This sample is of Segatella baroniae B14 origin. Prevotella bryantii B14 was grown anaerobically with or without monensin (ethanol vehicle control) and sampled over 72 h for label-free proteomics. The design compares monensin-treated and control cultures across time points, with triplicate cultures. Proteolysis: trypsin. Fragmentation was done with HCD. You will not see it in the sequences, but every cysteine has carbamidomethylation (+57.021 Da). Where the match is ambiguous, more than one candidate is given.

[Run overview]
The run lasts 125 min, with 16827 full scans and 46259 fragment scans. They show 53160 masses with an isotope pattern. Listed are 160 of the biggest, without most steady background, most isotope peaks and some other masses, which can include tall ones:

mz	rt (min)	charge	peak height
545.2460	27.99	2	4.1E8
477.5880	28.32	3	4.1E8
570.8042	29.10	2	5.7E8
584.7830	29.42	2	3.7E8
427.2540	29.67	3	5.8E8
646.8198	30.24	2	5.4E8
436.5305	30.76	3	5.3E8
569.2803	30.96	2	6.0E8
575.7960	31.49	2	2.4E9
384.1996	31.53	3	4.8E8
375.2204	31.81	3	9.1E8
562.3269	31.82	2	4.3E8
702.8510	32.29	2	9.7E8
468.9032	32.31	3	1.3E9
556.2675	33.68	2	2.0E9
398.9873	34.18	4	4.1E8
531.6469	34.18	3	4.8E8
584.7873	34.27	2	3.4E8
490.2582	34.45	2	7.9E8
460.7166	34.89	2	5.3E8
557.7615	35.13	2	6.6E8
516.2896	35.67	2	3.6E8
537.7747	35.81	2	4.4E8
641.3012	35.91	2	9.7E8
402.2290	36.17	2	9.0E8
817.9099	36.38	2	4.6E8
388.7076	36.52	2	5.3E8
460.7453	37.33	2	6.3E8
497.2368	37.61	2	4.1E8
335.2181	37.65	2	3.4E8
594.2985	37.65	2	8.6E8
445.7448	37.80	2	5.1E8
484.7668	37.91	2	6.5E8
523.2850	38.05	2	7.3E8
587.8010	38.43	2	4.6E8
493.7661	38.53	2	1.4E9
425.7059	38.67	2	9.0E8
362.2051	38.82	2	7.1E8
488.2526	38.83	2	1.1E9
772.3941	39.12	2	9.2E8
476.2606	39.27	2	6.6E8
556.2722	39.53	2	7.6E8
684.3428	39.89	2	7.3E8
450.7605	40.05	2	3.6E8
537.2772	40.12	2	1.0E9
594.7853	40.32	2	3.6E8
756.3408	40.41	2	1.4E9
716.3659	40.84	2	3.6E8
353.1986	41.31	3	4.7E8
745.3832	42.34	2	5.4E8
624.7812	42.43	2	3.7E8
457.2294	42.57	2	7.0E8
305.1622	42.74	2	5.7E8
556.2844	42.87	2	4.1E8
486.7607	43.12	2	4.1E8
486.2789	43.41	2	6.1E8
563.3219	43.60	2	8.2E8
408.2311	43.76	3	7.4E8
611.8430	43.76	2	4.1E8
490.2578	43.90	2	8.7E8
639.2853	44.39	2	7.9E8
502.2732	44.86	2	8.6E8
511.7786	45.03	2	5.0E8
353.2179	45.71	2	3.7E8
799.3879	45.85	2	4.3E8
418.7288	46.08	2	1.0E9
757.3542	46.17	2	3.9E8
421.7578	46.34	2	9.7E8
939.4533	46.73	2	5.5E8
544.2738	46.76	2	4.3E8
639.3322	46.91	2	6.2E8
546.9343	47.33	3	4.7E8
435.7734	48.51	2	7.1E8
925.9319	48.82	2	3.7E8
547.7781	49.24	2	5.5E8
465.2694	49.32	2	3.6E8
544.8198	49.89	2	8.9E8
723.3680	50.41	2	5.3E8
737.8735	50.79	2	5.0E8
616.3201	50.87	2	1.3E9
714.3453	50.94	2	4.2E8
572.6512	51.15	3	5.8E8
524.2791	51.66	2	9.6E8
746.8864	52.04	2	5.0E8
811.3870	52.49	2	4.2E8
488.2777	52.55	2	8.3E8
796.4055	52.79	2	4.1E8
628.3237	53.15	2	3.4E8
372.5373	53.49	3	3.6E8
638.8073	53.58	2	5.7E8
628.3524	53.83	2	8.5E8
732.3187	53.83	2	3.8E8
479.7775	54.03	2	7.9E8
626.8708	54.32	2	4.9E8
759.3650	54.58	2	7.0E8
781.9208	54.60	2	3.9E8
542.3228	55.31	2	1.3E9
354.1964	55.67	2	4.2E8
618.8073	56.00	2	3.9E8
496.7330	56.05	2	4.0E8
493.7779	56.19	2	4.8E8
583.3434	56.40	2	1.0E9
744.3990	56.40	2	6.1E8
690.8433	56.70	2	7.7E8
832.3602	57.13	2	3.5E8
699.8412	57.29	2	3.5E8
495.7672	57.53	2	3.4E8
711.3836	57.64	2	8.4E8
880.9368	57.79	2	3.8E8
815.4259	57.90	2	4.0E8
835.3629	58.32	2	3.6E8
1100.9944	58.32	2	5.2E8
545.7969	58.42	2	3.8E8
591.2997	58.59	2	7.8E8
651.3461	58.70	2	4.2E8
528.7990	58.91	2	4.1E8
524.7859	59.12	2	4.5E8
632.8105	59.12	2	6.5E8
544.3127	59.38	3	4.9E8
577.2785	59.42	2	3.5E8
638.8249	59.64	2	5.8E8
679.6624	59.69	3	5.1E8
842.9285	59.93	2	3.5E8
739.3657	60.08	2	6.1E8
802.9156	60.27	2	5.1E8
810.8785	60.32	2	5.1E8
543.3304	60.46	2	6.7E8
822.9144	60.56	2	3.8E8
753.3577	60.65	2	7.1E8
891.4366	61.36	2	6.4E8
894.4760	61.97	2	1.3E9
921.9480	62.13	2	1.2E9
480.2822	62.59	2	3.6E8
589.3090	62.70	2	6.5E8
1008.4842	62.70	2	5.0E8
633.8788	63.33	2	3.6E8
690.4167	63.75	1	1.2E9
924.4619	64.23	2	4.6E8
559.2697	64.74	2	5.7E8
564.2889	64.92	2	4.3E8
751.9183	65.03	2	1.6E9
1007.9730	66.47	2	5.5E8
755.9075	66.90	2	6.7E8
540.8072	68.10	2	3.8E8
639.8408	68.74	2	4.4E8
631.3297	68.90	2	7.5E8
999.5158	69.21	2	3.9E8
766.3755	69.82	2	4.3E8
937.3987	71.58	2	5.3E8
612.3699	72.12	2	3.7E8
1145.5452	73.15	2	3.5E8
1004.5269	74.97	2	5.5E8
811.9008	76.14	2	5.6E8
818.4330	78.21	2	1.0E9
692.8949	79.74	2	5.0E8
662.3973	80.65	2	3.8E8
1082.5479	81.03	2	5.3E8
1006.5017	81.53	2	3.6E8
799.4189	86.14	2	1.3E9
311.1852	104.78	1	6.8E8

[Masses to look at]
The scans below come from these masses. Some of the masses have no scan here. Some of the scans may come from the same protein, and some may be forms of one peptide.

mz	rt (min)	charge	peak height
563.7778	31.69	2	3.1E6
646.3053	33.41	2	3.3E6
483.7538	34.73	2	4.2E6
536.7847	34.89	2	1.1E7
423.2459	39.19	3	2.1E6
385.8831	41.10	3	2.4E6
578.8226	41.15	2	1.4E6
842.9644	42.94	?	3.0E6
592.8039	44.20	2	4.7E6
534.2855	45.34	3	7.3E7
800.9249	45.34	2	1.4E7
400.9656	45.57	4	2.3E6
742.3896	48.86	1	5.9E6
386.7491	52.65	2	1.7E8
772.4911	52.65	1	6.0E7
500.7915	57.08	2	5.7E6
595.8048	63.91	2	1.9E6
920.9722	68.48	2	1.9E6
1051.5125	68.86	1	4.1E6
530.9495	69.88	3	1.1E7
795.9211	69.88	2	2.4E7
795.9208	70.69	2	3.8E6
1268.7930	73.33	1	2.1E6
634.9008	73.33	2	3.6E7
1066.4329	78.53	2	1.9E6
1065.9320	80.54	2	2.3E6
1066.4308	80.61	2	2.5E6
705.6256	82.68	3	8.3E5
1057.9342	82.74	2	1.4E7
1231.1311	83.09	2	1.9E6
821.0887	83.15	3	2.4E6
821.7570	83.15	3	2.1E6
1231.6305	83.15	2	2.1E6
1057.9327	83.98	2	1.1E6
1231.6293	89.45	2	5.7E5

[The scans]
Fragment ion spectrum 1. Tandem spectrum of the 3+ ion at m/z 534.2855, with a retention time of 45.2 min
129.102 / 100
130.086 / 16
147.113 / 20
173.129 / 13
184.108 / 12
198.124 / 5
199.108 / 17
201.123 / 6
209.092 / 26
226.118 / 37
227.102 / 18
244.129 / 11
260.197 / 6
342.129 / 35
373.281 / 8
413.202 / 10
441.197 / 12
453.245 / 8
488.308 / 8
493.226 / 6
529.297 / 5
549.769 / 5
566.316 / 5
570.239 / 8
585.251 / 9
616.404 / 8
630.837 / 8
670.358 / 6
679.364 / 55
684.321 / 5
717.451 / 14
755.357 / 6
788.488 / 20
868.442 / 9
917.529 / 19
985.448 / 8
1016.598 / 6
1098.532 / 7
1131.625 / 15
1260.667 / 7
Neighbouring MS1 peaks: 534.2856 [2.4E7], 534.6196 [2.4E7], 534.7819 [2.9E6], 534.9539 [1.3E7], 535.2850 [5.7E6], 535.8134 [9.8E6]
Fragment matches: 129.102 (y1-H2O), 130.086 (y1-NH3), 147.113 (y1), 226.118 (b2-H2O), 227.102 (b2-NH3), 244.129 (b2), 260.197 (y2), 342.129 (internal PED), 373.281 (y3), 441.197 (internal PEDV), 453.245 (y12^3), 488.308 (y4), 493.226 (b9^2), 566.316 (y10^2), 570.239 (internal PEDVE), 585.251 (b5), 616.404 (y5), 630.837 (y11^2), 670.358 (y12-H2O^2), 679.364 (y12^2), 684.321 (b6), 717.451 (y6), 788.488 (y7), 917.529 (y8), 985.448 (b9), 1016.598 (y9), 1131.625 (y10), 1260.667 (y11)
Peptide matches:
1) DKPEDVEATKDLIK	99%

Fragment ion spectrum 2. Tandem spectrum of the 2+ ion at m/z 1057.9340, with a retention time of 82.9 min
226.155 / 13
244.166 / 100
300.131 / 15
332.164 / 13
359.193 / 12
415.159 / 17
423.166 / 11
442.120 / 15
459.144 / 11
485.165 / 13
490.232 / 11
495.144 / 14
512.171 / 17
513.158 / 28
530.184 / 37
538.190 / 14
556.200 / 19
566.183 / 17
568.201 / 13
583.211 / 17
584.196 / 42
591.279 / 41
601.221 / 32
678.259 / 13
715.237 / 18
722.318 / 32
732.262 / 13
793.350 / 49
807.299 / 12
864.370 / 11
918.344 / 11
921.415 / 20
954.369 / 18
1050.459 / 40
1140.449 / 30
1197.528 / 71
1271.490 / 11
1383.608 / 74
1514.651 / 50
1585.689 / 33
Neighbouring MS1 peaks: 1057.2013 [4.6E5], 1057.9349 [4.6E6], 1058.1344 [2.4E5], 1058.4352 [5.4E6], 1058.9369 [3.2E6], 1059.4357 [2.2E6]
Fragment matches: 226.155 (y2-H2O), 244.166 (y2), 300.131 (internal GGNA), 359.193 (y3), 442.120 (b5-NH3), 459.144 (b5), 490.232 (y4), 512.171 (b6-H2O), 513.158 (b6-NH3), 530.184 (b6), 583.211 (b7-H2O), 584.196 (b7-NH3), 591.279 (y5), 601.221 (b7), 715.237 (b8-NH3), 722.318 (y6), 732.262 (b8), 793.350 (y7), 918.344 (b9), 921.415 (y8), 1050.459 (y9), 1197.528 (y10), 1383.608 (y11), 1514.651 (y12), 1585.689 (y13)
Peptide matches:
1) DDGGNAAMWFEQAMTMDPK	99%

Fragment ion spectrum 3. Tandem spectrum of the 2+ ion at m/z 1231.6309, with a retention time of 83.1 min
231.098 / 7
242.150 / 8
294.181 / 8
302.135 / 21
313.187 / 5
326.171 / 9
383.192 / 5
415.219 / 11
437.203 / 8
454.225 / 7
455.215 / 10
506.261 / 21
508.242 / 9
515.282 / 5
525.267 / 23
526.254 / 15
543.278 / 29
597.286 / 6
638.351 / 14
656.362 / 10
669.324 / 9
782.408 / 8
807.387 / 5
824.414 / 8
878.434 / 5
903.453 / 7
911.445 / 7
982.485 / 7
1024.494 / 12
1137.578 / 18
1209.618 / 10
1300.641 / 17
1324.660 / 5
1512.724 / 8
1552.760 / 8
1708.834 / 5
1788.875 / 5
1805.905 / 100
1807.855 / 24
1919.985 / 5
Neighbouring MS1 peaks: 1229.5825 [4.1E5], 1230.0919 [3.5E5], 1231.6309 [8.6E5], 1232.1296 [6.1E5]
Fragment matches: 231.098 (internal TE), 242.150 (b2), 294.181 (y2), 302.135 (internal TEA), 326.171 (b3-NH3), 383.192 (internal PGVE), 415.219 (internal LTEA), 454.225 (b4-H2O), 455.215 (b4-NH3), 506.261 (y4), 515.282 (a5), 525.267 (b5-H2O), 526.254 (b5-NH3), 543.278 (b5), 597.286 (internal PGVEVD), 638.351 (b6-H2O), 656.362 (b6), 669.324 (y5), 782.408 (y6), 903.453 (y16^2), 911.445 (y7), 982.485 (y8), 1209.618 (y10), 1552.760 (y13), 1708.834 (y15), 1788.875 (y16-NH3), 1805.905 (y16)
Peptide matches:
1) QLTEAIPGVEVDNLAELYPDFK as its M+1 isotope	99%

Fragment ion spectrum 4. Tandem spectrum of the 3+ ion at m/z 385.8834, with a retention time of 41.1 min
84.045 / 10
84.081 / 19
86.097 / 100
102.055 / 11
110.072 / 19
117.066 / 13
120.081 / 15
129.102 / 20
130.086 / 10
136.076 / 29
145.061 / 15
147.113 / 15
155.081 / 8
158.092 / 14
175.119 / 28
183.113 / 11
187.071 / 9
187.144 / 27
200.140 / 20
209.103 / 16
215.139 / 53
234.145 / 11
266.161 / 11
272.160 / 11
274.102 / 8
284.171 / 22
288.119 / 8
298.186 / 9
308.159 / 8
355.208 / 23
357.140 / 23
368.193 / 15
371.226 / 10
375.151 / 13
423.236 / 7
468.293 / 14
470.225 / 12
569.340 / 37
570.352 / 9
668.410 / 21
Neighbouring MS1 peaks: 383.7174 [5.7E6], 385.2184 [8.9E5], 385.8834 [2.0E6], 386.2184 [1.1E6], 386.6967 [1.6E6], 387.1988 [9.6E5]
Fragment matches: 84.045 (imm(E-H2O)), 84.081 (imm(K-NH3)), 86.097 (imm(L/I)), 102.055 (imm(E)), 110.072 (imm(H)), 117.066 (a2), 129.102 (y1-H2O), 130.086 (y1-NH3), 145.061 (b2), 147.113 (y1), 187.071 (internal GE), 187.144 (internal TI-CO), 209.103 (internal AH), 215.139 (internal TI), 266.161 (y2-H2O), 274.102 (b3), 284.171 (y2), 288.119 (internal GET), 355.208 (y3), 357.140 (b4-H2O), 375.151 (b4), 423.236 (internal TIAH), 468.293 (y4), 470.225 (b5-H2O), 569.340 (y5), 668.410 (y6)
Peptide matches:
1) SGETIVTIAHK	99%

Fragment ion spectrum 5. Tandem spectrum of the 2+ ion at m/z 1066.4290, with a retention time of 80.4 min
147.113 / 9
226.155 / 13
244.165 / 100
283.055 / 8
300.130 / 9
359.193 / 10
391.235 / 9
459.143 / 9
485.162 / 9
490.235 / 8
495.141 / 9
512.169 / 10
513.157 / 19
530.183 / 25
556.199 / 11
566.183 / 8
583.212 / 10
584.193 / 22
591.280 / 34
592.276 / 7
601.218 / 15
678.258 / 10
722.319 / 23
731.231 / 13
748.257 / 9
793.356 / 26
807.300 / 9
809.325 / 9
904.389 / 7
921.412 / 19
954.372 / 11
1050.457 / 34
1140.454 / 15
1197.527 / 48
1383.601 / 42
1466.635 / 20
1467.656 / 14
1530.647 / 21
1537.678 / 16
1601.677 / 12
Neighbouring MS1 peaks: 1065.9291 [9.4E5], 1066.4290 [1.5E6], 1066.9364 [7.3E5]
Fragment matches: 147.113 (y1), 226.155 (y2-H2O), 244.165 (y2), 300.130 (internal GGNA), 359.193 (y3), 459.143 (b5), 490.235 (y4), 512.169 (b6-H2O), 513.157 (b6-NH3), 530.183 (b6), 583.212 (b7-H2O), 584.193 (b7-NH3), 591.280 (y5), 601.218 (b7), 722.319 (y6), 731.231 (b8-NH3), 748.257 (b8), 793.356 (y7), 904.389 (y8-NH3), 921.412 (y8), 1050.457 (y9), 1197.527 (y10), 1383.601 (y11), 1466.635 (y12-CH4SO), 1530.647 (y12), 1537.678 (y13-CH4SO), 1601.677 (y13)
Peptide matches:
1) DDGGNAAM(+15.99)WFEQAMTMDPK as its M+1 isotope	98%

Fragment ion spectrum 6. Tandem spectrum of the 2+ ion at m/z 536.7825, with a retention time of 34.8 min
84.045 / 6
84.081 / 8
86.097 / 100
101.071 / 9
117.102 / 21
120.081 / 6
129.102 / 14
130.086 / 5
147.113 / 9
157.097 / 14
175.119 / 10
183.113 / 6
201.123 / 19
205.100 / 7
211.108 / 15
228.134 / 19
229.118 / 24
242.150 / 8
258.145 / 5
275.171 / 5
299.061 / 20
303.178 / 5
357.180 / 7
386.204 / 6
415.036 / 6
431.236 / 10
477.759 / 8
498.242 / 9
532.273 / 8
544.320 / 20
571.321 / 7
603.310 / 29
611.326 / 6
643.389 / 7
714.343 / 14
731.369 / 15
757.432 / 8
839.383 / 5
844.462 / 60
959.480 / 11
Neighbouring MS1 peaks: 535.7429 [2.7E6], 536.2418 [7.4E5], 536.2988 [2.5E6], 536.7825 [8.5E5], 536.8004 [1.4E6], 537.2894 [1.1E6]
Fragment matches: 84.045 (imm(E-H2O)), 84.081 (imm(K-NH3)), 86.097 (imm(L/I)), 101.071 (imm(Q)), 129.102 (y1-H2O), 130.086 (y1-NH3), 147.113 (y1), 201.123 (a2), 211.108 (b2-H2O), 229.118 (b2), 242.150 (internal IQ), 258.145 (y2-NH3), 275.171 (y2), 357.180 (y6-H2O^2), 386.204 (y3-NH3), 532.273 (y4), 603.310 (y5), 714.343 (y6-NH3), 731.369 (y6), 959.480 (y8)
Peptide matches:
1) IDIQAEQQK	99%
Likely also present: VQSNVLQQR (2+), giving 175.119 (y1), 228.134 (b2), 303.178 (y2), 431.236 (y3), 544.320 (y4), 643.389 (y5), 757.432 (y6), 844.462 (y7)

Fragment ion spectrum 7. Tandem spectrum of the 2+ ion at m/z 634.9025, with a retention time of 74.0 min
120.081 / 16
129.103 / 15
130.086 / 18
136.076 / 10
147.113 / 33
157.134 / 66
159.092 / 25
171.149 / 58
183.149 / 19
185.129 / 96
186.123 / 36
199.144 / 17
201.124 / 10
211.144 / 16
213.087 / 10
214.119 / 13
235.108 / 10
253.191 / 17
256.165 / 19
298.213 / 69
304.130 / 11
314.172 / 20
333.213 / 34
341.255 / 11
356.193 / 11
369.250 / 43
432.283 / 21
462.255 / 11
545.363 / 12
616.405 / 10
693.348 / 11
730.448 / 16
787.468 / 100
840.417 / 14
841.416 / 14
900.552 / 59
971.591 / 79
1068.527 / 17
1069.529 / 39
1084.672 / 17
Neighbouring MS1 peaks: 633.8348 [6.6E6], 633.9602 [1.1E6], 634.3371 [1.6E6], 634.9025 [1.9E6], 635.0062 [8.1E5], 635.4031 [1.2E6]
Fragment matches: 129.103 (y1-H2O), 130.086 (y1-NH3), 147.113 (y1), 157.134 (a2), 185.129 (b2), 298.213 (b3), 333.213 (y3), 341.255 (a4), 356.193 (internal ALGN), 369.250 (b4), 432.283 (y4), 545.363 (y5), 616.405 (y6), 730.448 (y7), 787.468 (y8), 900.552 (y9), 971.591 (y10), 1084.672 (y11)
Peptide matches:
1) ALIALGNALVSVK	99%

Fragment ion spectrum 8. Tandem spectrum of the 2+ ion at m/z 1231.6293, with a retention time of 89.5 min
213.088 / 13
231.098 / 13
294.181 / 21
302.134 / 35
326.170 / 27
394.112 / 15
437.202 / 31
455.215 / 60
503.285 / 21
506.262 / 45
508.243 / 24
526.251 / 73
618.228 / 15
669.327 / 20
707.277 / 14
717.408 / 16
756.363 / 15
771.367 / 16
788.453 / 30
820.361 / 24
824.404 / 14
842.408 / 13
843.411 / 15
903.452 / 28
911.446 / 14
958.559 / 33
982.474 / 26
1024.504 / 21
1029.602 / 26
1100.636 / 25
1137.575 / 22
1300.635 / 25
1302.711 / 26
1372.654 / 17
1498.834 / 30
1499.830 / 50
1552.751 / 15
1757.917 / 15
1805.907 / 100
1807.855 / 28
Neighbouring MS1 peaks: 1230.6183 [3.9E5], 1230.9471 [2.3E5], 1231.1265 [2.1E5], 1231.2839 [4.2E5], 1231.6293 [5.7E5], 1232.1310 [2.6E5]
Fragment matches: 294.181 (y2), 302.134 (internal TEA), 326.170 (b3-NH3), 455.215 (b4-NH3), 506.262 (y4), 526.251 (b5-NH3), 669.327 (y5), 903.452 (y16^2), 911.446 (y7), 982.474 (y8), 1552.751 (y13), 1805.907 (y16)
Peptide matches:
1) QLTEAIPGVEVDNLAELYPDFK as its M+1 isotope	85%
2) Q(+0.98)LTEAIPGVEVDNLAELYPDFK	5%

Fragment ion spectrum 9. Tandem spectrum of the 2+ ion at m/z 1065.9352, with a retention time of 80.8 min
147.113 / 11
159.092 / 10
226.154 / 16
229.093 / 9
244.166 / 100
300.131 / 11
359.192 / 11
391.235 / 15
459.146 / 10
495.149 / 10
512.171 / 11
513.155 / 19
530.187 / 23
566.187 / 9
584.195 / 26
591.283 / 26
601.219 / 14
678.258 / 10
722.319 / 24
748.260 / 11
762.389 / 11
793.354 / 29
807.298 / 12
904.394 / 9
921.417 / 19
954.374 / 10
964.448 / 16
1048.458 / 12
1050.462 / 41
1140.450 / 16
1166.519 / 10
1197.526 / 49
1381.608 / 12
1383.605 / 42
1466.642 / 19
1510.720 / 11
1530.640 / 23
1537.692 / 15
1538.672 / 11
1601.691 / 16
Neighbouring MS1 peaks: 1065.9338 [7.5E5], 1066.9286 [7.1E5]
Relative to scan 2, this peptide measures about 16.00 Da heavier. The peaks in common include scan 2's y3, y5, y6, y7, y8, y9, y10 and y11. Moved by the same mass: scan 2's b8 to 748.260, y12 to 1530.640, y13 to 1601.691.
Fragment matches: 147.113 (y1), 159.092 (imm(W)), 226.154 (y2-H2O), 229.093 (internal GGN), 244.166 (y2), 300.131 (internal GGNA), 359.192 (y3), 459.146 (b5), 512.171 (b6-H2O), 513.155 (b6-NH3), 530.187 (b6), 584.195 (b7-NH3), 591.283 (y5), 601.219 (b7), 722.319 (y6), 748.260 (b8), 793.354 (y7), 904.394 (y8-NH3), 921.417 (y8), 1050.462 (y9), 1197.526 (y10), 1383.605 (y11), 1466.642 (y12-CH4SO), 1530.640 (y12), 1601.691 (y13)
Peptide matches:
1) DDGGNAAM(+15.99)WFEQAMTMDPK	99%

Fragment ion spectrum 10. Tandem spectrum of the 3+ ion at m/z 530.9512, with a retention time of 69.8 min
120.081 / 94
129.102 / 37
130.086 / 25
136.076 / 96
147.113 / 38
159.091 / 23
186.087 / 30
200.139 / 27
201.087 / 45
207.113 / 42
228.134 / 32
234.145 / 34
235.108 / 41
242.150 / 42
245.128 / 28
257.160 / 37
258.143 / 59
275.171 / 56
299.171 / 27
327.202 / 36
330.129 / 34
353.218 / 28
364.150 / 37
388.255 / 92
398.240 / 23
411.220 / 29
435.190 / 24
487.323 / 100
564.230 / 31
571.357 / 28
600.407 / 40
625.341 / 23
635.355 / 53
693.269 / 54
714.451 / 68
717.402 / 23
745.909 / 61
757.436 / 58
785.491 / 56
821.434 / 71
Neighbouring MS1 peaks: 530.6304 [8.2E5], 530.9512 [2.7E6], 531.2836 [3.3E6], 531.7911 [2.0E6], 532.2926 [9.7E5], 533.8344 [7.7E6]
Fragment matches: 129.102 (y1-H2O), 130.086 (y1-NH3), 136.076 (imm(Y)), 147.113 (y1), 186.087 (internal AN), 200.139 (internal NI-CO), 201.087 (internal AE), 207.113 (a2), 228.134 (internal NI), 235.108 (b2), 242.150 (internal IQ), 257.160 (y2-H2O), 258.143 (y2-NH3), 275.171 (y2), 299.171 (internal IAN), 327.202 (internal NIV), 330.129 (internal EAE), 364.150 (b3), 388.255 (y3), 398.240 (internal ANIV), 435.190 (b4), 487.323 (y4), 564.230 (b5), 600.407 (y5), 693.269 (b6), 714.451 (y6), 785.491 (y7)
Peptide matches:
1) YAEAEEIANIVIQK	99%

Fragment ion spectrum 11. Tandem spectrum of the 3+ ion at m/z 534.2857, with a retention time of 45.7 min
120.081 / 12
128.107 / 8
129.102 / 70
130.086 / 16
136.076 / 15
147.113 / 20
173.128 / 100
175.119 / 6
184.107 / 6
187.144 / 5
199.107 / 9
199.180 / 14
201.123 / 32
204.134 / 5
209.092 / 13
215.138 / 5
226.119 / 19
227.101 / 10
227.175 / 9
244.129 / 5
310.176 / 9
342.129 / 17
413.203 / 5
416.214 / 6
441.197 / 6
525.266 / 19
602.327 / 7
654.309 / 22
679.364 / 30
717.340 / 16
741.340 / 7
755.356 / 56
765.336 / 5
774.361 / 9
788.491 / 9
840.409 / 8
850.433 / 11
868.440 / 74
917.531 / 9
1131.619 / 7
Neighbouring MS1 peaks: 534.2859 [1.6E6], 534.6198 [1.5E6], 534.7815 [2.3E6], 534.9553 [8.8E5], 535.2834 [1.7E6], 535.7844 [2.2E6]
The same precursor as scan 1 and at about the same time. Shared peaks include that scan's b2, y1, y7, y8, y10 and y12^2.
Fragment matches: 129.102 (y1-H2O), 130.086 (y1-NH3), 147.113 (y1), 187.144 (y3^2), 226.119 (b2-H2O), 227.101 (b2-NH3), 244.129 (b2), 679.364 (y12^2), 788.491 (y7), 917.531 (y8), 1131.619 (y10)
Peptide matches:
1) DKPEDVEATKDLIK	90%
Likely also present: SILTESQYK (2+), giving 201.123 (b2), 310.176 (y2), 525.266 (y4), 654.309 (y5), 755.356 (y6), 868.440 (y7)

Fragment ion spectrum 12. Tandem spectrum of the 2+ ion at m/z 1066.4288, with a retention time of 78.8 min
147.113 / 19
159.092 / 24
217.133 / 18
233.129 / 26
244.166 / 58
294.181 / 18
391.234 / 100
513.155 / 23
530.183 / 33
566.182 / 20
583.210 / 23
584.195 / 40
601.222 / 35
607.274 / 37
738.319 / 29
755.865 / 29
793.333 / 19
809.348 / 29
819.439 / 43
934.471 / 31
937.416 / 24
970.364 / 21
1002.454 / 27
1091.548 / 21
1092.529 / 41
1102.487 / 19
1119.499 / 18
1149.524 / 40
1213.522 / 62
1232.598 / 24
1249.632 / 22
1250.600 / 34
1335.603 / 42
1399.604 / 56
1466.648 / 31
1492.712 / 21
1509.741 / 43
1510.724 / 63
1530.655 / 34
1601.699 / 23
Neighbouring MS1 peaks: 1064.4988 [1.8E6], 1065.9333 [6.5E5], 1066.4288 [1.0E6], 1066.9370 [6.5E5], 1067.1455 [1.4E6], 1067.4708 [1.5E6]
Fragment matches: 147.113 (y1), 159.092 (imm(W)), 244.166 (y2), 513.155 (b6-NH3), 530.183 (b6), 583.210 (b7-H2O), 584.195 (b7-NH3), 601.222 (b7), 607.274 (y5), 738.319 (y6), 809.348 (y7), 937.416 (y8), 1002.454 (y9-CH4SO), 1149.524 (y10-CH4SO), 1213.522 (y10), 1335.603 (y11-CH4SO), 1399.604 (y11), 1466.648 (y12-CH4SO), 1530.655 (y12), 1601.699 (y13)
Peptide matches:
1) DDGGNAAMWFEQAMTM(+15.99)DPK as its M+1 isotope	98%

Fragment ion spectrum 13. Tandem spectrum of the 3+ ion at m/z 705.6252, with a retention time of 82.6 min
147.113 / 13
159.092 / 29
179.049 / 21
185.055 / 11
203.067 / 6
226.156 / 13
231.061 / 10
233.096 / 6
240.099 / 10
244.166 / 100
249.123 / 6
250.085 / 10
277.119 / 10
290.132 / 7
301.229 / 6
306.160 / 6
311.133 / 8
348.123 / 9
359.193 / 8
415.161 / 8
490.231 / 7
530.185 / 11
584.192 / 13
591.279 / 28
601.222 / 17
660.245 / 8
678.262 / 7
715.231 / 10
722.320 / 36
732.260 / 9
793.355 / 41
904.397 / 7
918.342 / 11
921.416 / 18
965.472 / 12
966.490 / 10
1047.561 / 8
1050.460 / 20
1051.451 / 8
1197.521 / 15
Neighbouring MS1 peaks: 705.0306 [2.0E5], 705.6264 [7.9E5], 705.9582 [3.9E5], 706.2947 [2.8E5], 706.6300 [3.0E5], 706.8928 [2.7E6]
The same neutral mass as scan 2, at another charge and at about the same time. The peaks in common include scan 2's y3, y4, y5, y6, y7, y8, y9 and y10.
Fragment matches: 147.113 (y1), 159.092 (imm(W)), 203.067 (a2), 226.156 (y2-H2O), 231.061 (b2), 233.096 (internal MT), 244.166 (y2), 249.123 (internal FE-CO), 277.119 (internal FE), 348.123 (internal TMD), 359.193 (y3), 490.231 (y4), 530.185 (b6), 584.192 (b7-NH3), 591.279 (y5), 601.222 (b7), 715.231 (b8-NH3), 722.320 (y6), 732.260 (b8), 793.355 (y7), 904.397 (y8-NH3), 918.342 (b9), 921.416 (y8), 1050.460 (y9), 1197.521 (y10)
Peptide matches:
1) DDGGNAAMWFEQAMTMDPK	99%

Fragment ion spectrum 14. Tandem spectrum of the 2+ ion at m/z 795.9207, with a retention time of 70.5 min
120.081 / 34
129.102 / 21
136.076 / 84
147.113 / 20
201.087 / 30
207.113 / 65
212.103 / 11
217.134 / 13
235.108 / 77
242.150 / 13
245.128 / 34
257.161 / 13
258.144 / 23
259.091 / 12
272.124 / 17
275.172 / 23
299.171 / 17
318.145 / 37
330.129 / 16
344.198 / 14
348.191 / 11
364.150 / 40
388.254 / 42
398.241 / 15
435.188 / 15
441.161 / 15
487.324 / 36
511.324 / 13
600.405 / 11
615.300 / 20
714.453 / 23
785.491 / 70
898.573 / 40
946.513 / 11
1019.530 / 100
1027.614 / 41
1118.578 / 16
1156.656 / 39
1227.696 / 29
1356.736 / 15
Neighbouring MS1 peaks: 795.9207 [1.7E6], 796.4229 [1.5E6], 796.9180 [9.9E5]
Same neutral mass as scan 10, at another charge. Recurring here: scan 10's b4, y1, y2, y3, y4, y5, y6 and y7.
Fragment matches: 129.102 (y1-H2O), 136.076 (imm(Y)), 147.113 (y1), 201.087 (internal AE), 207.113 (a2), 235.108 (b2), 242.150 (internal IQ), 257.161 (y2-H2O), 258.144 (y2-NH3), 259.091 (internal EE), 272.124 (internal AEA), 275.172 (y2), 299.171 (internal IAN), 330.129 (internal EAE), 364.150 (b3), 388.254 (y3), 398.241 (internal ANIV), 435.188 (b4), 487.324 (y4), 600.405 (y5), 714.453 (y6), 785.491 (y7), 898.573 (y8), 1027.614 (y9), 1156.656 (y10), 1227.696 (y11), 1356.736 (y12)
Peptide matches:
1) YAEAEEIANIVIQK	99%

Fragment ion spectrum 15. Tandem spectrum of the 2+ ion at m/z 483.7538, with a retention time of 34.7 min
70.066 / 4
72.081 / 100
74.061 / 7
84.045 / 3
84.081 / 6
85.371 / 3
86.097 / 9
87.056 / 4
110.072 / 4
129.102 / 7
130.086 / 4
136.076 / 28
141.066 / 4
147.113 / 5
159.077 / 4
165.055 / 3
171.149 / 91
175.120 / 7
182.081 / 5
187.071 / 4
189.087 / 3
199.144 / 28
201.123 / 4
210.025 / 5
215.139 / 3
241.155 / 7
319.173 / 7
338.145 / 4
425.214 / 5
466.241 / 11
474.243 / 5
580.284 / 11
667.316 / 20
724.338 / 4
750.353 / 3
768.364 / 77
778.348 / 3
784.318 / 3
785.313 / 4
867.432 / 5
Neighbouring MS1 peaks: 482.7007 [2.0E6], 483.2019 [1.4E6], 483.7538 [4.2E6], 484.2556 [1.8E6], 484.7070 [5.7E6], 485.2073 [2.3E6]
Fragment matches: 72.081 (imm(V)), 74.061 (imm(T)), 87.056 (imm(N)), 171.149 (a2), 175.120 (y1), 189.087 (internal TS), 199.144 (b2), 201.123 (internal VT), 319.173 (y3), 425.214 (y8-H2O^2), 466.241 (y4), 580.284 (y5), 667.316 (y6), 750.353 (y7-H2O), 768.364 (y7), 867.432 (y8)
Peptide matches:
1) VVTSNFGSR	99%

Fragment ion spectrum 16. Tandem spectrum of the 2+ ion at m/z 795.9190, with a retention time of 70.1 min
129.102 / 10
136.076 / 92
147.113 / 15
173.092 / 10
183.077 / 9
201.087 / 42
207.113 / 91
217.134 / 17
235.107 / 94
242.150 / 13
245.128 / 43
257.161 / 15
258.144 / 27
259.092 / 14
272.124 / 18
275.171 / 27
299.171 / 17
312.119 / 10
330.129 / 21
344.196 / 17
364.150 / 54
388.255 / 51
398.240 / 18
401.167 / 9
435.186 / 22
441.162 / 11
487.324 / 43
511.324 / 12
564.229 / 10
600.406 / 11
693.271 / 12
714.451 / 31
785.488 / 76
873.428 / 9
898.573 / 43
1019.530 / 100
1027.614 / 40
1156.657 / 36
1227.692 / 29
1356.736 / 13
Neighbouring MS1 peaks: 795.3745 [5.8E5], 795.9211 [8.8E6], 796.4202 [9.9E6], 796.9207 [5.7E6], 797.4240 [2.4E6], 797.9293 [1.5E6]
The same precursor as scan 14 and at about the same time. Recurring here: scan 14's y5, y6, y7, y8, y9, y10, y11 and y12.
Fragment matches: 129.102 (y1-H2O), 136.076 (imm(Y)), 147.113 (y1), 173.092 (internal AE-CO), 183.077 (internal AE-H2O), 201.087 (internal AE), 207.113 (a2), 235.107 (b2), 242.150 (internal IQ), 257.161 (y2-H2O), 258.144 (y2-NH3), 259.092 (internal EE), 272.124 (internal AEA), 275.171 (y2), 299.171 (internal IAN), 312.119 (internal EAE-H2O), 330.129 (internal EAE), 364.150 (b3), 388.255 (y3), 398.240 (internal ANIV), 401.167 (internal AEAE), 435.186 (b4), 487.324 (y4), 564.229 (b5), 600.406 (y5), 693.271 (b6), 714.451 (y6), 785.488 (y7), 898.573 (y8), 1027.614 (y9), 1156.657 (y10), 1227.692 (y11), 1356.736 (y12)
Peptide matches:
1) YAEAEEIANIVIQK	99%

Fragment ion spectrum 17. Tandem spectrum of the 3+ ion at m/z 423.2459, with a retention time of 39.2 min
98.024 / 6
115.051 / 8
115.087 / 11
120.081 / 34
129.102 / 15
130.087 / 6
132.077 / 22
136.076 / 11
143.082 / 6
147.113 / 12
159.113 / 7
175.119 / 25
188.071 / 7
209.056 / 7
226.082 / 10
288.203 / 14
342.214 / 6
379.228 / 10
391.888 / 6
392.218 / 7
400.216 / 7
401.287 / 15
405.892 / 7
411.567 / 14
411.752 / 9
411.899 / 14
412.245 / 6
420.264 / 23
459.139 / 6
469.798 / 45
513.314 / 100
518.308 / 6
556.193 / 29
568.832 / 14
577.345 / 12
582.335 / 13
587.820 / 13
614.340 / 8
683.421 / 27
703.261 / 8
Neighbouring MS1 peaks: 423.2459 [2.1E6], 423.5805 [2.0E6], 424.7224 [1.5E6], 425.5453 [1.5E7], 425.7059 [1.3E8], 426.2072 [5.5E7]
Fragment matches: 175.119 (y1), 226.082 (b2-NH3), 288.203 (y2), 342.214 (y6^2), 401.287 (y3), 411.752 (y7-NH3^2), 420.264 (y7^2), 469.798 (y8^2), 513.314 (y9^2), 568.832 (y10-NH3^2), 577.345 (y10^2), 683.421 (y6)
Peptide matches:
1) NQSVRPGQILR	99%

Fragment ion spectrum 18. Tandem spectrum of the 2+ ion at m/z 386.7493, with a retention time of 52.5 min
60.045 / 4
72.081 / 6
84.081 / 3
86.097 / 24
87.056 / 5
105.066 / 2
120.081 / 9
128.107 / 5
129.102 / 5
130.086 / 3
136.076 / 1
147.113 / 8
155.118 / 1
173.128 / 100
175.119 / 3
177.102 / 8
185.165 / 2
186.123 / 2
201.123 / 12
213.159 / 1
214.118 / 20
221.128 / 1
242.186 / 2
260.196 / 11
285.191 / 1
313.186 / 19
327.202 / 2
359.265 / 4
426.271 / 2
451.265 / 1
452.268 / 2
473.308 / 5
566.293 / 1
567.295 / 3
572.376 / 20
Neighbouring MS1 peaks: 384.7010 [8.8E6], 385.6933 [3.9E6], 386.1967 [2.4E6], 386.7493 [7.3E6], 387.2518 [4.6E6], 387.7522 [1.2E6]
Fragment matches: 60.045 (a1), 72.081 (imm(V)), 84.081 (imm(K-NH3)), 86.097 (imm(L/I)), 87.056 (imm(N)), 129.102 (y1-H2O), 130.086 (y1-NH3), 147.113 (y1), 173.128 (a2), 185.165 (internal IV-CO), 186.123 (internal VN-CO), 201.123 (b2), 213.159 (internal IV), 214.118 (internal VN), 242.186 (y2-H2O), 260.196 (y2), 313.186 (internal VNV), 327.202 (internal IVN), 359.265 (y3), 426.271 (internal IVNV), 473.308 (y4), 572.376 (y5)
Peptide matches:
1) SIVNVLK	99%

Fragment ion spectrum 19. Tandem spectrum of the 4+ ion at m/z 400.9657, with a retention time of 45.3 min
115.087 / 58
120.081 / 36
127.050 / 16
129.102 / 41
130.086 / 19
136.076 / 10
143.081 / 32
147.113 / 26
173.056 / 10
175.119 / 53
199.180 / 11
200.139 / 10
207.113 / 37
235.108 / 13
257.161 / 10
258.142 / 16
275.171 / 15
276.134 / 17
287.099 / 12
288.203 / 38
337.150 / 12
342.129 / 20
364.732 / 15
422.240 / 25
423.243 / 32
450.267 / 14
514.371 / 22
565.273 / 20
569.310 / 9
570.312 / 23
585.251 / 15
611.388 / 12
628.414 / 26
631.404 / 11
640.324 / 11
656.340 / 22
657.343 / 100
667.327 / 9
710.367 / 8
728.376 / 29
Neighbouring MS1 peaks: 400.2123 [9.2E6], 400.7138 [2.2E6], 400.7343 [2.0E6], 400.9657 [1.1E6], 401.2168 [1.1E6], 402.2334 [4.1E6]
Fragment matches: 129.102 (y1-H2O), 130.086 (y1-NH3), 147.113 (y1), 450.267 (y8-H2O^2), 585.251 (b5)
Peptide matches:
1) DKPEDVEATKDLIK	60%
2) other	40%

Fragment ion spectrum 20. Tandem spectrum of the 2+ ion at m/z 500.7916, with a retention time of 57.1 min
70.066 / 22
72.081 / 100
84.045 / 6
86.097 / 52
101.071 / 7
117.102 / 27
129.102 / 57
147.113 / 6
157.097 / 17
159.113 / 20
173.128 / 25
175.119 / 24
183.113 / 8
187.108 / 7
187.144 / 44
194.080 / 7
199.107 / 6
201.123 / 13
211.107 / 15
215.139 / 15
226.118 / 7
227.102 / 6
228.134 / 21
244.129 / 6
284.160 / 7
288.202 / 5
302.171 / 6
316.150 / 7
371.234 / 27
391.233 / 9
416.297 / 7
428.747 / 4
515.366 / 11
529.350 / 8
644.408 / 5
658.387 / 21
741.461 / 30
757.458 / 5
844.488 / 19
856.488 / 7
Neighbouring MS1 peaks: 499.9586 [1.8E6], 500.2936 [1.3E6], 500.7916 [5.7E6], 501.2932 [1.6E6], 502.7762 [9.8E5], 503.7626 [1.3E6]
Fragment matches: 72.081 (imm(V)), 84.045 (imm(E-H2O)), 86.097 (imm(L/I)), 101.071 (imm(Q)), 129.102 (a2), 157.097 (b2), 159.113 (internal VS-CO), 175.119 (y1), 187.108 (internal VS), 226.118 (b3-H2O), 244.129 (b3), 288.202 (y2), 316.150 (internal SVE), 529.350 (y4), 658.387 (y5), 757.458 (y6), 844.488 (y7)
Peptide matches:
1) GVSVEQIIR	99%

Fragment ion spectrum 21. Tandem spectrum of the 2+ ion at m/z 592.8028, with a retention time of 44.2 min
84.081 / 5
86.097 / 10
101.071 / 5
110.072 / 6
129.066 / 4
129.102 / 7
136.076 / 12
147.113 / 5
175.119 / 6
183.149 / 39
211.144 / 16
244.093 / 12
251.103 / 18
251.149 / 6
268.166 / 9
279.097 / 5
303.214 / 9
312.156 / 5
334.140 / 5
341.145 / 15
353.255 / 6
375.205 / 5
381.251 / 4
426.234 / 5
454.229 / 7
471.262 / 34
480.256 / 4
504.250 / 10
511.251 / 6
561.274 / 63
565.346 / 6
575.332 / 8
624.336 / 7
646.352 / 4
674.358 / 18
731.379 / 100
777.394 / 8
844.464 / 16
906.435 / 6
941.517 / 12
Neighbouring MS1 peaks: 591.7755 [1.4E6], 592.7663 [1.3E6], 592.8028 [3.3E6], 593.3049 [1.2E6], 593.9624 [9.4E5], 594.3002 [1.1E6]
Fragment matches: 86.097 (imm(L/I)), 101.071 (a2), 129.066 (b2), 175.119 (y1), 183.149 (internal PI-CO), 211.144 (internal PI), 244.093 (b3), 268.166 (internal PIG), 341.145 (b4), 381.251 (internal PIGL), 426.234 (a5), 454.229 (b5), 471.262 (y10^2), 504.250 (y5), 511.251 (b6), 561.274 (y6), 624.336 (b7), 674.358 (y7), 731.379 (y8), 844.464 (y9), 941.517 (y10)
Peptide matches:
1) AGDPIGLGGNTGR	99%

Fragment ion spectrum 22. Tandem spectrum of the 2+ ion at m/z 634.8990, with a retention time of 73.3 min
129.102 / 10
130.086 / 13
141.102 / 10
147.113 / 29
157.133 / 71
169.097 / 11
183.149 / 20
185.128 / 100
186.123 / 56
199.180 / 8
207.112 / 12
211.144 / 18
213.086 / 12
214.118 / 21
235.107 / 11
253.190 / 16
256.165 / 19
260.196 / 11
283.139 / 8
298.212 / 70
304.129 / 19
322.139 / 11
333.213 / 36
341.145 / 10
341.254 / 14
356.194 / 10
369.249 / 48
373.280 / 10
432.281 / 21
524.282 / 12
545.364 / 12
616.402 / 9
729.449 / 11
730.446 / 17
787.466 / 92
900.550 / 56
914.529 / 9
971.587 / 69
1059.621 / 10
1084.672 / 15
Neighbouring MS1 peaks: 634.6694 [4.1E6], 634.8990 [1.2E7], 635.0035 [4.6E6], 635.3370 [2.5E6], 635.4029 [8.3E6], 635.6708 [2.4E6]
Same precursor as scan 7. Shared peaks include that scan's y4, y5, y6, y7, y8, y9, y10 and y11.
Fragment matches: 129.102 (y1-H2O), 130.086 (y1-NH3), 147.113 (y1), 157.133 (a2), 185.128 (b2), 298.212 (b3), 333.213 (y3), 341.254 (a4), 356.194 (internal ALGN), 369.249 (b4), 432.281 (y4), 545.364 (y5), 616.402 (y6), 730.446 (y7), 787.466 (y8), 900.550 (y9), 971.587 (y10), 1084.672 (y11)
Peptide matches:
1) ALIALGNALVSVK	99%

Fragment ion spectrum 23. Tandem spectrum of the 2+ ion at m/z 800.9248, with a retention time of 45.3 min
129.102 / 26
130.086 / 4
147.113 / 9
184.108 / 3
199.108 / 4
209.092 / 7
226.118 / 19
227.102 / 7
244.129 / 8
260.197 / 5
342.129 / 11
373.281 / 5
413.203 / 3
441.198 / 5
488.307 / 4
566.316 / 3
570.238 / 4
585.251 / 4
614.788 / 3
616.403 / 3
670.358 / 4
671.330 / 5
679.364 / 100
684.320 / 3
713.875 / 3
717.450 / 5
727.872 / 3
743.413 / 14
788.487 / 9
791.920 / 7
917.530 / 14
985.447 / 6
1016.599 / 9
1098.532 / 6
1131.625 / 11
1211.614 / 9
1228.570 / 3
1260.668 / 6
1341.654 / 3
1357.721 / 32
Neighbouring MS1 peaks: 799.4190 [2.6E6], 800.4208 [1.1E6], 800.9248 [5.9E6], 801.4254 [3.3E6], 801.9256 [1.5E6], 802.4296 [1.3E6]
The same neutral mass as scan 11, at another charge and at about the same time. The peaks in common include that scan's b2, y1, y7, y8, y10 and y12^2.
Fragment matches: 129.102 (y1-H2O), 130.086 (y1-NH3), 147.113 (y1), 226.118 (b2-H2O), 227.102 (b2-NH3), 244.129 (b2), 260.197 (y2), 342.129 (internal PED), 373.281 (y3), 441.198 (internal PEDV), 488.307 (y4), 566.316 (y10^2), 570.238 (internal PEDVE), 585.251 (b5), 614.788 (b11^2), 616.403 (y5), 670.358 (y12-H2O^2), 671.330 (b12^2), 679.364 (y12^2), 684.320 (b6), 717.450 (y6), 727.872 (b13^2), 743.413 (y13^2), 788.487 (y7), 791.920 (prec-H2O^2), 917.530 (y8), 985.447 (b9), 1016.599 (y9), 1131.625 (y10), 1228.570 (b11), 1260.668 (y11), 1341.654 (b12), 1357.721 (y12)
Peptide matches:
1) DKPEDVEATKDLIK	99%

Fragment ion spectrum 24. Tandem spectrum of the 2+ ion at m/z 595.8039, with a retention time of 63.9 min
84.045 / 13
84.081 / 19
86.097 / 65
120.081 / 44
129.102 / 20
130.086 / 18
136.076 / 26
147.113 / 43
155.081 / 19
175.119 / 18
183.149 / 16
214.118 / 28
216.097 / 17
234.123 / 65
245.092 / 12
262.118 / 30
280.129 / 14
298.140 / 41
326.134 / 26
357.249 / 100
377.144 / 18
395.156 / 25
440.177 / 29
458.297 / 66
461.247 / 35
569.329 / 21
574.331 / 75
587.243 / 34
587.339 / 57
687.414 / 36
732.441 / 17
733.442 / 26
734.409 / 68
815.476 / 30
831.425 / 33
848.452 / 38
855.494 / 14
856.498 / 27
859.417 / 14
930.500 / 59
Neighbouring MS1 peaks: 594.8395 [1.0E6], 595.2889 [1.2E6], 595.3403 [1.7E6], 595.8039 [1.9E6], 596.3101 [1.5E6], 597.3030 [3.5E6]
Fragment matches: 84.045 (imm(E-H2O)), 84.081 (imm(K-NH3)), 86.097 (imm(L/I)), 120.081 (imm(F)), 129.102 (y1-H2O), 130.086 (y1-NH3), 147.113 (y1), 214.118 (internal VN), 216.097 (a2), 234.123 (internal NF-CO), 262.118 (internal NF), 326.134 (b3-NH3), 357.249 (y3), 440.177 (b4-NH3), 458.297 (y4), 569.329 (y5-H2O), 587.243 (b5-NH3), 587.339 (y5), 734.409 (y6), 831.425 (y7-NH3), 848.452 (y7), 930.500 (y8-NH3)
Peptide matches:
1) QDVNFETPLK	99%

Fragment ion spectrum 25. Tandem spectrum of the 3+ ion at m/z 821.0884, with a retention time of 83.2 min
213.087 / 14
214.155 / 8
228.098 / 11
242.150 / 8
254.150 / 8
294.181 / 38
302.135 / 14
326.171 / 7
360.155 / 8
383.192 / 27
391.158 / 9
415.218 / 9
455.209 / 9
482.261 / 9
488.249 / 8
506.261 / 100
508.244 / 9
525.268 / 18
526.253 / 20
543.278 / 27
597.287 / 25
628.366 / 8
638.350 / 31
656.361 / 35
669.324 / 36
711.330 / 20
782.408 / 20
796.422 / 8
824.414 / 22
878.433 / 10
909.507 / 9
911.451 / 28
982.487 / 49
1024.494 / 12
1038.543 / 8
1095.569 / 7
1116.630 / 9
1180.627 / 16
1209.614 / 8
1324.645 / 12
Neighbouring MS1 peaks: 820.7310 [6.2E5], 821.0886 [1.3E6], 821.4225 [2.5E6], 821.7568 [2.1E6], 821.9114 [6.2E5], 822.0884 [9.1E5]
Fragment matches: 213.087 (internal PD), 214.155 (a2), 242.150 (b2), 254.150 (internal PGV), 294.181 (y2), 302.135 (internal TEA), 326.171 (b3-NH3), 360.155 (internal PDF), 383.192 (y6-NH3^2), 415.218 (internal LTEA), 455.209 (b4-NH3), 482.261 (internal PGVEV), 488.249 (y4-H2O), 506.261 (y4), 525.268 (b5-H2O), 526.253 (b5-NH3), 543.278 (b5), 597.287 (internal PGVEVD), 628.366 (a6), 638.350 (b6-H2O), 656.361 (b6), 669.324 (y5), 782.408 (y6), 909.507 (b9), 911.451 (y7), 982.487 (y8), 1038.543 (b10), 1095.569 (y9), 1209.614 (y10), 1324.645 (y11)
Peptide matches:
1) QLTEAIPGVEVDNLAELYPDFK	99%

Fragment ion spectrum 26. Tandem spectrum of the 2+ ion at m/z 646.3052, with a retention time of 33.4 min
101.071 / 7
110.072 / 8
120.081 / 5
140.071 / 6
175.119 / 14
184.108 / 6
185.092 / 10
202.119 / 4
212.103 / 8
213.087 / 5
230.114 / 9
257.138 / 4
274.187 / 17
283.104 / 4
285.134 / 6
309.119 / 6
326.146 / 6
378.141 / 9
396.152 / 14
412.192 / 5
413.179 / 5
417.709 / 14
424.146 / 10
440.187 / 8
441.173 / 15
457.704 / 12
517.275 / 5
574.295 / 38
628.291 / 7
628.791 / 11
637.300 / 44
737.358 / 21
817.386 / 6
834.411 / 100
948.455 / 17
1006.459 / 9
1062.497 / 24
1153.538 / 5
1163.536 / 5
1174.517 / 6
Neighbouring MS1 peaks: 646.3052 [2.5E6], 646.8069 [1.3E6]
Fragment matches: 101.071 (a1), 175.119 (y1), 202.119 (a2), 212.103 (b2-H2O), 213.087 (b2-NH3), 230.114 (b2), 274.187 (y2), 326.146 (b3-H2O), 417.709 (y7^2), 440.187 (b4-H2O), 441.173 (b4-NH3), 517.275 (y4), 574.295 (y5), 637.300 (prec-H2O^2), 737.358 (y6), 817.386 (y7-NH3), 834.411 (y7), 948.455 (y8), 1062.497 (y9), 1163.536 (y10)
Peptide matches:
1) QTNNPYGNEVR	99%

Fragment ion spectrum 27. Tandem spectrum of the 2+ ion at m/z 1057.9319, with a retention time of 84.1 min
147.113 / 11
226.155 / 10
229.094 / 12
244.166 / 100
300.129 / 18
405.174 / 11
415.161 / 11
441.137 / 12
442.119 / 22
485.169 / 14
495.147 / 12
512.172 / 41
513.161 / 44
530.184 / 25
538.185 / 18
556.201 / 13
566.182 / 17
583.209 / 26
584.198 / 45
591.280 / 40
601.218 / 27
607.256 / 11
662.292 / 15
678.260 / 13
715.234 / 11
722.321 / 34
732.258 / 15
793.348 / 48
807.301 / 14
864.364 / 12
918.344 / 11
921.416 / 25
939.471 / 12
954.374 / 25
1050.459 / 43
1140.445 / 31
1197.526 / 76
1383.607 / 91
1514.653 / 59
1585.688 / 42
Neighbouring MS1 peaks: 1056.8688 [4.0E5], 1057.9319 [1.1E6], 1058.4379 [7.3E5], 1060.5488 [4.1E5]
Same precursor as scan 2. Recurring here: scan 2's y5, y6, y8, y9, y10, y11, y12 and y13.
Fragment matches: 147.113 (y1), 226.155 (y2-H2O), 229.094 (internal GGN), 244.166 (y2), 300.129 (internal GGNA), 405.174 (internal FEQ), 441.137 (b5-H2O), 442.119 (b5-NH3), 512.172 (b6-H2O), 513.161 (b6-NH3), 530.184 (b6), 583.209 (b7-H2O), 584.198 (b7-NH3), 591.280 (y5), 601.218 (b7), 715.234 (b8-NH3), 722.321 (y6), 732.258 (b8), 918.344 (b9), 921.416 (y8), 1050.459 (y9), 1197.526 (y10), 1383.607 (y11), 1514.653 (y12), 1585.688 (y13)
Peptide matches:
1) DDGGNAAMWFEQAMTMDPK	99%

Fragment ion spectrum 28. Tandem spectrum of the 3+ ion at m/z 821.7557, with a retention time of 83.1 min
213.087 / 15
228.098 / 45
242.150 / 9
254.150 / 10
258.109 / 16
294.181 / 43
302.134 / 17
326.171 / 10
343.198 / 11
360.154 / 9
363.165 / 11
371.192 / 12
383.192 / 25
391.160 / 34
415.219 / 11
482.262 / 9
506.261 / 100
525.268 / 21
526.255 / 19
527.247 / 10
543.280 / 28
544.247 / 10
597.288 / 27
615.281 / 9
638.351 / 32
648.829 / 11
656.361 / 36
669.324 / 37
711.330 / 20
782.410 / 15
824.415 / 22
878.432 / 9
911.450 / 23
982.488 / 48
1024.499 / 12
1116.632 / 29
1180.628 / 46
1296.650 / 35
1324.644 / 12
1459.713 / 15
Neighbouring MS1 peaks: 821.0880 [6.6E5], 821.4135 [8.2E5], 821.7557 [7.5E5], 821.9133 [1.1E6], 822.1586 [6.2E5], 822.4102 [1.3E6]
Fragment matches: 213.087 (internal PD), 242.150 (b2), 254.150 (internal PGV), 294.181 (y2), 302.134 (internal TEA), 326.171 (b3-NH3), 343.198 (b3), 360.154 (internal PDF), 383.192 (y6-NH3^2), 415.219 (internal LTEA), 482.262 (internal PGVEV), 506.261 (y4), 525.268 (b5-H2O), 526.255 (b5-NH3), 543.280 (b5), 597.288 (internal PGVEVD), 638.351 (b6-H2O), 656.361 (b6), 669.324 (y5), 782.410 (y6), 911.450 (y7), 982.488 (y8), 1324.644 (y11)
Peptide matches:
1) QLTEAIPGVEVDNLAELYPDFK as its M+2 isotope	99%

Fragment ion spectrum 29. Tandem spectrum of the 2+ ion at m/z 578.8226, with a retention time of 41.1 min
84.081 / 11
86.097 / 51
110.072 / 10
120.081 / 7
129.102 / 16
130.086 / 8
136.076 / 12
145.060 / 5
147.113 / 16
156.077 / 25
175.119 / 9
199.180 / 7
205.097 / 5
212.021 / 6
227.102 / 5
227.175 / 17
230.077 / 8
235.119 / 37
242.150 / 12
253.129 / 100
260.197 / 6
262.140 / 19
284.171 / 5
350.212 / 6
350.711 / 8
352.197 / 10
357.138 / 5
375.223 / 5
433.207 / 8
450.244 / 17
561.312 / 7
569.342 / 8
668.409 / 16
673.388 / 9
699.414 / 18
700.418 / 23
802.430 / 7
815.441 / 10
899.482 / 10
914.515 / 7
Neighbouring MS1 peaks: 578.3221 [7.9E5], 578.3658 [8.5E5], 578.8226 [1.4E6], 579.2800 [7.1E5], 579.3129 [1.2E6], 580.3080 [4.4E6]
Fragment matches: 84.081 (imm(K-NH3)), 86.097 (imm(L/I)), 110.072 (imm(H)), 129.102 (y1-H2O), 130.086 (y1-NH3), 145.060 (b2), 147.113 (y1), 284.171 (y2), 357.138 (b4-H2O), 569.342 (y5), 668.409 (y6)
Peptide matches:
1) SGETIVTIAHK as its M+1 isotope	90%

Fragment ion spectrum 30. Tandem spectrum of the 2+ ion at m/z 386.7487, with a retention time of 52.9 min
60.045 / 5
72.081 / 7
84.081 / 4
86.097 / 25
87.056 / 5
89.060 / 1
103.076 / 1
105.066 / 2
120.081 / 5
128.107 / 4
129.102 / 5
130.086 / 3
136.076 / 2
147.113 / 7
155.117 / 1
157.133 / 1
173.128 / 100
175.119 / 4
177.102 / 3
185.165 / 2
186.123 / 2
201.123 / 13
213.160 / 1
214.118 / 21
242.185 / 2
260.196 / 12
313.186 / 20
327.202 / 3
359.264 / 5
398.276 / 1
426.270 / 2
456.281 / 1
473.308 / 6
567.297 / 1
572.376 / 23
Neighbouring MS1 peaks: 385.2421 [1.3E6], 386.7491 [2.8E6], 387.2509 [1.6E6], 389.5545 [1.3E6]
The same precursor as scan 18 and at about the same time. The peaks in common include scan 18's b2, y1, y2, y3, y4 and y5.
Fragment matches: 60.045 (a1), 72.081 (imm(V)), 84.081 (imm(K-NH3)), 86.097 (imm(L/I)), 87.056 (imm(N)), 129.102 (y1-H2O), 130.086 (y1-NH3), 147.113 (y1), 173.128 (a2), 185.165 (internal IV-CO), 186.123 (internal VN-CO), 201.123 (b2), 213.160 (internal IV), 214.118 (internal VN), 242.185 (y2-H2O), 260.196 (y2), 313.186 (internal VNV), 327.202 (internal IVN), 359.264 (y3), 426.270 (internal IVNV), 456.281 (y4-NH3), 473.308 (y4), 572.376 (y5)
Peptide matches:
1) SIVNVLK	99%

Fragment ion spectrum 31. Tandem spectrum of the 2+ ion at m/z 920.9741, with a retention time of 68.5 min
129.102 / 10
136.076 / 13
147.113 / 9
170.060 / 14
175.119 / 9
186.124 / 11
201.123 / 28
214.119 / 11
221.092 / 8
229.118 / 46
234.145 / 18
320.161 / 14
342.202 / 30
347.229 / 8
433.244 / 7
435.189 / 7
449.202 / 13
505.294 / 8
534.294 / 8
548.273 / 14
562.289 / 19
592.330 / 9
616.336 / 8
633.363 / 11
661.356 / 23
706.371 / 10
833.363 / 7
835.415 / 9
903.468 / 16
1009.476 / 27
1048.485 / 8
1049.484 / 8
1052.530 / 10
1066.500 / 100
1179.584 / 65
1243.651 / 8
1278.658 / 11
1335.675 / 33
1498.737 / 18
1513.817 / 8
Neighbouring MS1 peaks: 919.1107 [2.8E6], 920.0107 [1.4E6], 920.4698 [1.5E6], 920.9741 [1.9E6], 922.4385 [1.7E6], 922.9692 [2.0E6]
Fragment matches: 129.102 (y1-H2O), 136.076 (imm(Y)), 147.113 (y1), 201.123 (a2), 221.092 (internal YG), 229.118 (b2), 234.145 (y2), 320.161 (internal YGV), 342.202 (b3), 347.229 (y3), 433.244 (internal IYGV), 505.294 (y5), 534.294 (a5), 562.289 (b5), 592.330 (y6), 633.363 (a6), 661.356 (b6), 706.371 (y7), 835.415 (y8), 1009.476 (y10), 1048.485 (y11-H2O), 1049.484 (y11-H2O 13C), 1066.500 (y11), 1179.584 (y12), 1278.658 (y13), 1335.675 (y14), 1498.737 (y15)
Peptide matches:
1) DLIYGVLGSSENSSAISK as its M+1 isotope	99%

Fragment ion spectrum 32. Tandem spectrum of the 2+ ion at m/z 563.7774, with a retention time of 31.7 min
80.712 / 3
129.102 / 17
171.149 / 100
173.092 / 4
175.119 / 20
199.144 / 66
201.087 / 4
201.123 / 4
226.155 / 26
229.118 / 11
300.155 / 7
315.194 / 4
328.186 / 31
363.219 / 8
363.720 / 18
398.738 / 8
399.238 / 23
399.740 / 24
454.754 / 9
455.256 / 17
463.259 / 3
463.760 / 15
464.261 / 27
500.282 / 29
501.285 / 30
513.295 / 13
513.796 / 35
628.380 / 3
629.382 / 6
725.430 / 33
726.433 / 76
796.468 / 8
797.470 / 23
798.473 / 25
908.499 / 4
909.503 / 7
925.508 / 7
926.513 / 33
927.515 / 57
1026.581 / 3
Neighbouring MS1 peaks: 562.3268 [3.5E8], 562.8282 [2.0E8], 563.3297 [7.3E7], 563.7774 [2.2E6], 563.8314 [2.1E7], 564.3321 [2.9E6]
Fragment matches: 175.119 (y1)
Peptide matches:
1) GTQYSVATGSR	60%
2) other	40%
Likely also present: VVEAPKPVER (2+), giving 199.144 (b2), 328.186 (b3), 500.282 (y4), 628.380 (y5), 725.430 (y6), 796.468 (y7), 925.508 (y8)

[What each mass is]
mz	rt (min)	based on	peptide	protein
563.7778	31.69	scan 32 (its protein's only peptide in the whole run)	GTQYSVATGSR (uncertain)	Putative lipoprotein (D8DX97), if the peptide is right (rests on one peptide)
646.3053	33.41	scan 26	QTNNPYGNEVR	Peptidase, M23/M37 family (D8DZX8)
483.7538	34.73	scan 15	VVTSNFGSR	Peptidase, M23/M37 family (D8DZX8)
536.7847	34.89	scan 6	IDIQAEQQK	Glutathione-regulated potassium-efflux system ancillary protein KefG (D8DYL8)
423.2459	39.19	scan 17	NQSVRPGQILR	Peptidase, M23/M37 family (D8DZX8)
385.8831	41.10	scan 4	SGETIVTIAHK	Peptidase, M23/M37 family (D8DZX8)
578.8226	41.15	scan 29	SGETIVTIAHK as its M+1 isotope	Peptidase, M23/M37 family (D8DZX8)
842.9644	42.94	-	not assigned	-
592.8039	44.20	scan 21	AGDPIGLGGNTGR	Peptidase, M23/M37 family (D8DZX8)
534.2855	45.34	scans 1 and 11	DKPEDVEATKDLIK	TPR domain protein (D8E017)
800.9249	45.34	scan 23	DKPEDVEATKDLIK	TPR domain protein (D8E017)
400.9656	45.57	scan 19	DKPEDVEATKDLIK (uncertain)	TPR domain protein (D8E017), if the peptide is right
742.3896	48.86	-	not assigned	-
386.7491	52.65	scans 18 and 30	SIVNVLK	TPR domain protein (D8E017)
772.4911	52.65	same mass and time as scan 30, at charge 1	SIVNVLK	TPR domain protein (D8E017)
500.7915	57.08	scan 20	GVSVEQIIR	Peptidase, M23/M37 family (D8DZX8)
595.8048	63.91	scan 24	QDVNFETPLK	TPR domain protein (D8E017)
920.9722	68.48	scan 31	DLIYGVLGSSENSSAISK as its M+1 isotope	Peptidase, M23/M37 family (D8DZX8)
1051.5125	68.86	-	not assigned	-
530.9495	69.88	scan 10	YAEAEEIANIVIQK	TPR domain protein (D8E017)
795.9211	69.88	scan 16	YAEAEEIANIVIQK	TPR domain protein (D8E017)
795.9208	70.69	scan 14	YAEAEEIANIVIQK	TPR domain protein (D8E017)
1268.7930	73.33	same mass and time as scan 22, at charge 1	ALIALGNALVSVK	TPR domain protein (D8E017)
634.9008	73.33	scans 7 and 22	ALIALGNALVSVK	TPR domain protein (D8E017)
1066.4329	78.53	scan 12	DDGGNAAMWFEQAMTM(+15.99)DPK as its M+1 isotope	TPR domain protein (D8E017)
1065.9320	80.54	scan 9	DDGGNAAM(+15.99)WFEQAMTMDPK	TPR domain protein (D8E017)
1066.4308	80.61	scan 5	DDGGNAAM(+15.99)WFEQAMTMDPK as its M+1 isotope	TPR domain protein (D8E017)
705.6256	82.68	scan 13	DDGGNAAMWFEQAMTMDPK	TPR domain protein (D8E017)
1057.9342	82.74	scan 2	DDGGNAAMWFEQAMTMDPK	TPR domain protein (D8E017)
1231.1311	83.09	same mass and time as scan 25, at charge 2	QLTEAIPGVEVDNLAELYPDFK	Glutathione-regulated potassium-efflux system ancillary protein KefG (D8DYL8)
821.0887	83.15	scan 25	QLTEAIPGVEVDNLAELYPDFK	Glutathione-regulated potassium-efflux system ancillary protein KefG (D8DYL8)
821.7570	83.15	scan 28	QLTEAIPGVEVDNLAELYPDFK as its M+2 isotope	Glutathione-regulated potassium-efflux system ancillary protein KefG (D8DYL8)
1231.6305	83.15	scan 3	QLTEAIPGVEVDNLAELYPDFK as its M+1 isotope	Glutathione-regulated potassium-efflux system ancillary protein KefG (D8DYL8)
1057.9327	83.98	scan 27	DDGGNAAMWFEQAMTMDPK	TPR domain protein (D8E017)
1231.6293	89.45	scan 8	QLTEAIPGVEVDNLAELYPDFK as its M+1 isotope	Glutathione-regulated potassium-efflux system ancillary protein KefG (D8DYL8)

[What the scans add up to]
- Scans 1, 2, 5, 7, 9, 10, 11, 12, 13, 14, 16, 18, 22, 23, 24, 27 and 30: 6 peptides of TPR domain protein (PBR_1107, D8E017, Segatella baroniae). These scans cover residues 16-46, 58-70, 72-85 and 104-122 of its 466 residues. Scan 19 may belong here too.
- Scans 3, 6, 8, 25 and 28: 2 peptides of Glutathione-regulated potassium-efflux system ancillary protein KefG (PBR_2276, D8DYL8, Segatella baroniae). These scans cover residues 25-55 of its 180 residues.
- Scans 4, 15, 17, 20, 21, 26, 29 and 31: 7 peptides of Peptidase, M23/M37 family (PBR_0475, D8DZX8, Segatella baroniae). These scans cover residues 97-105, 173-185, 249-277, 283-293, 295-303 and 310-320 of its 322 residues.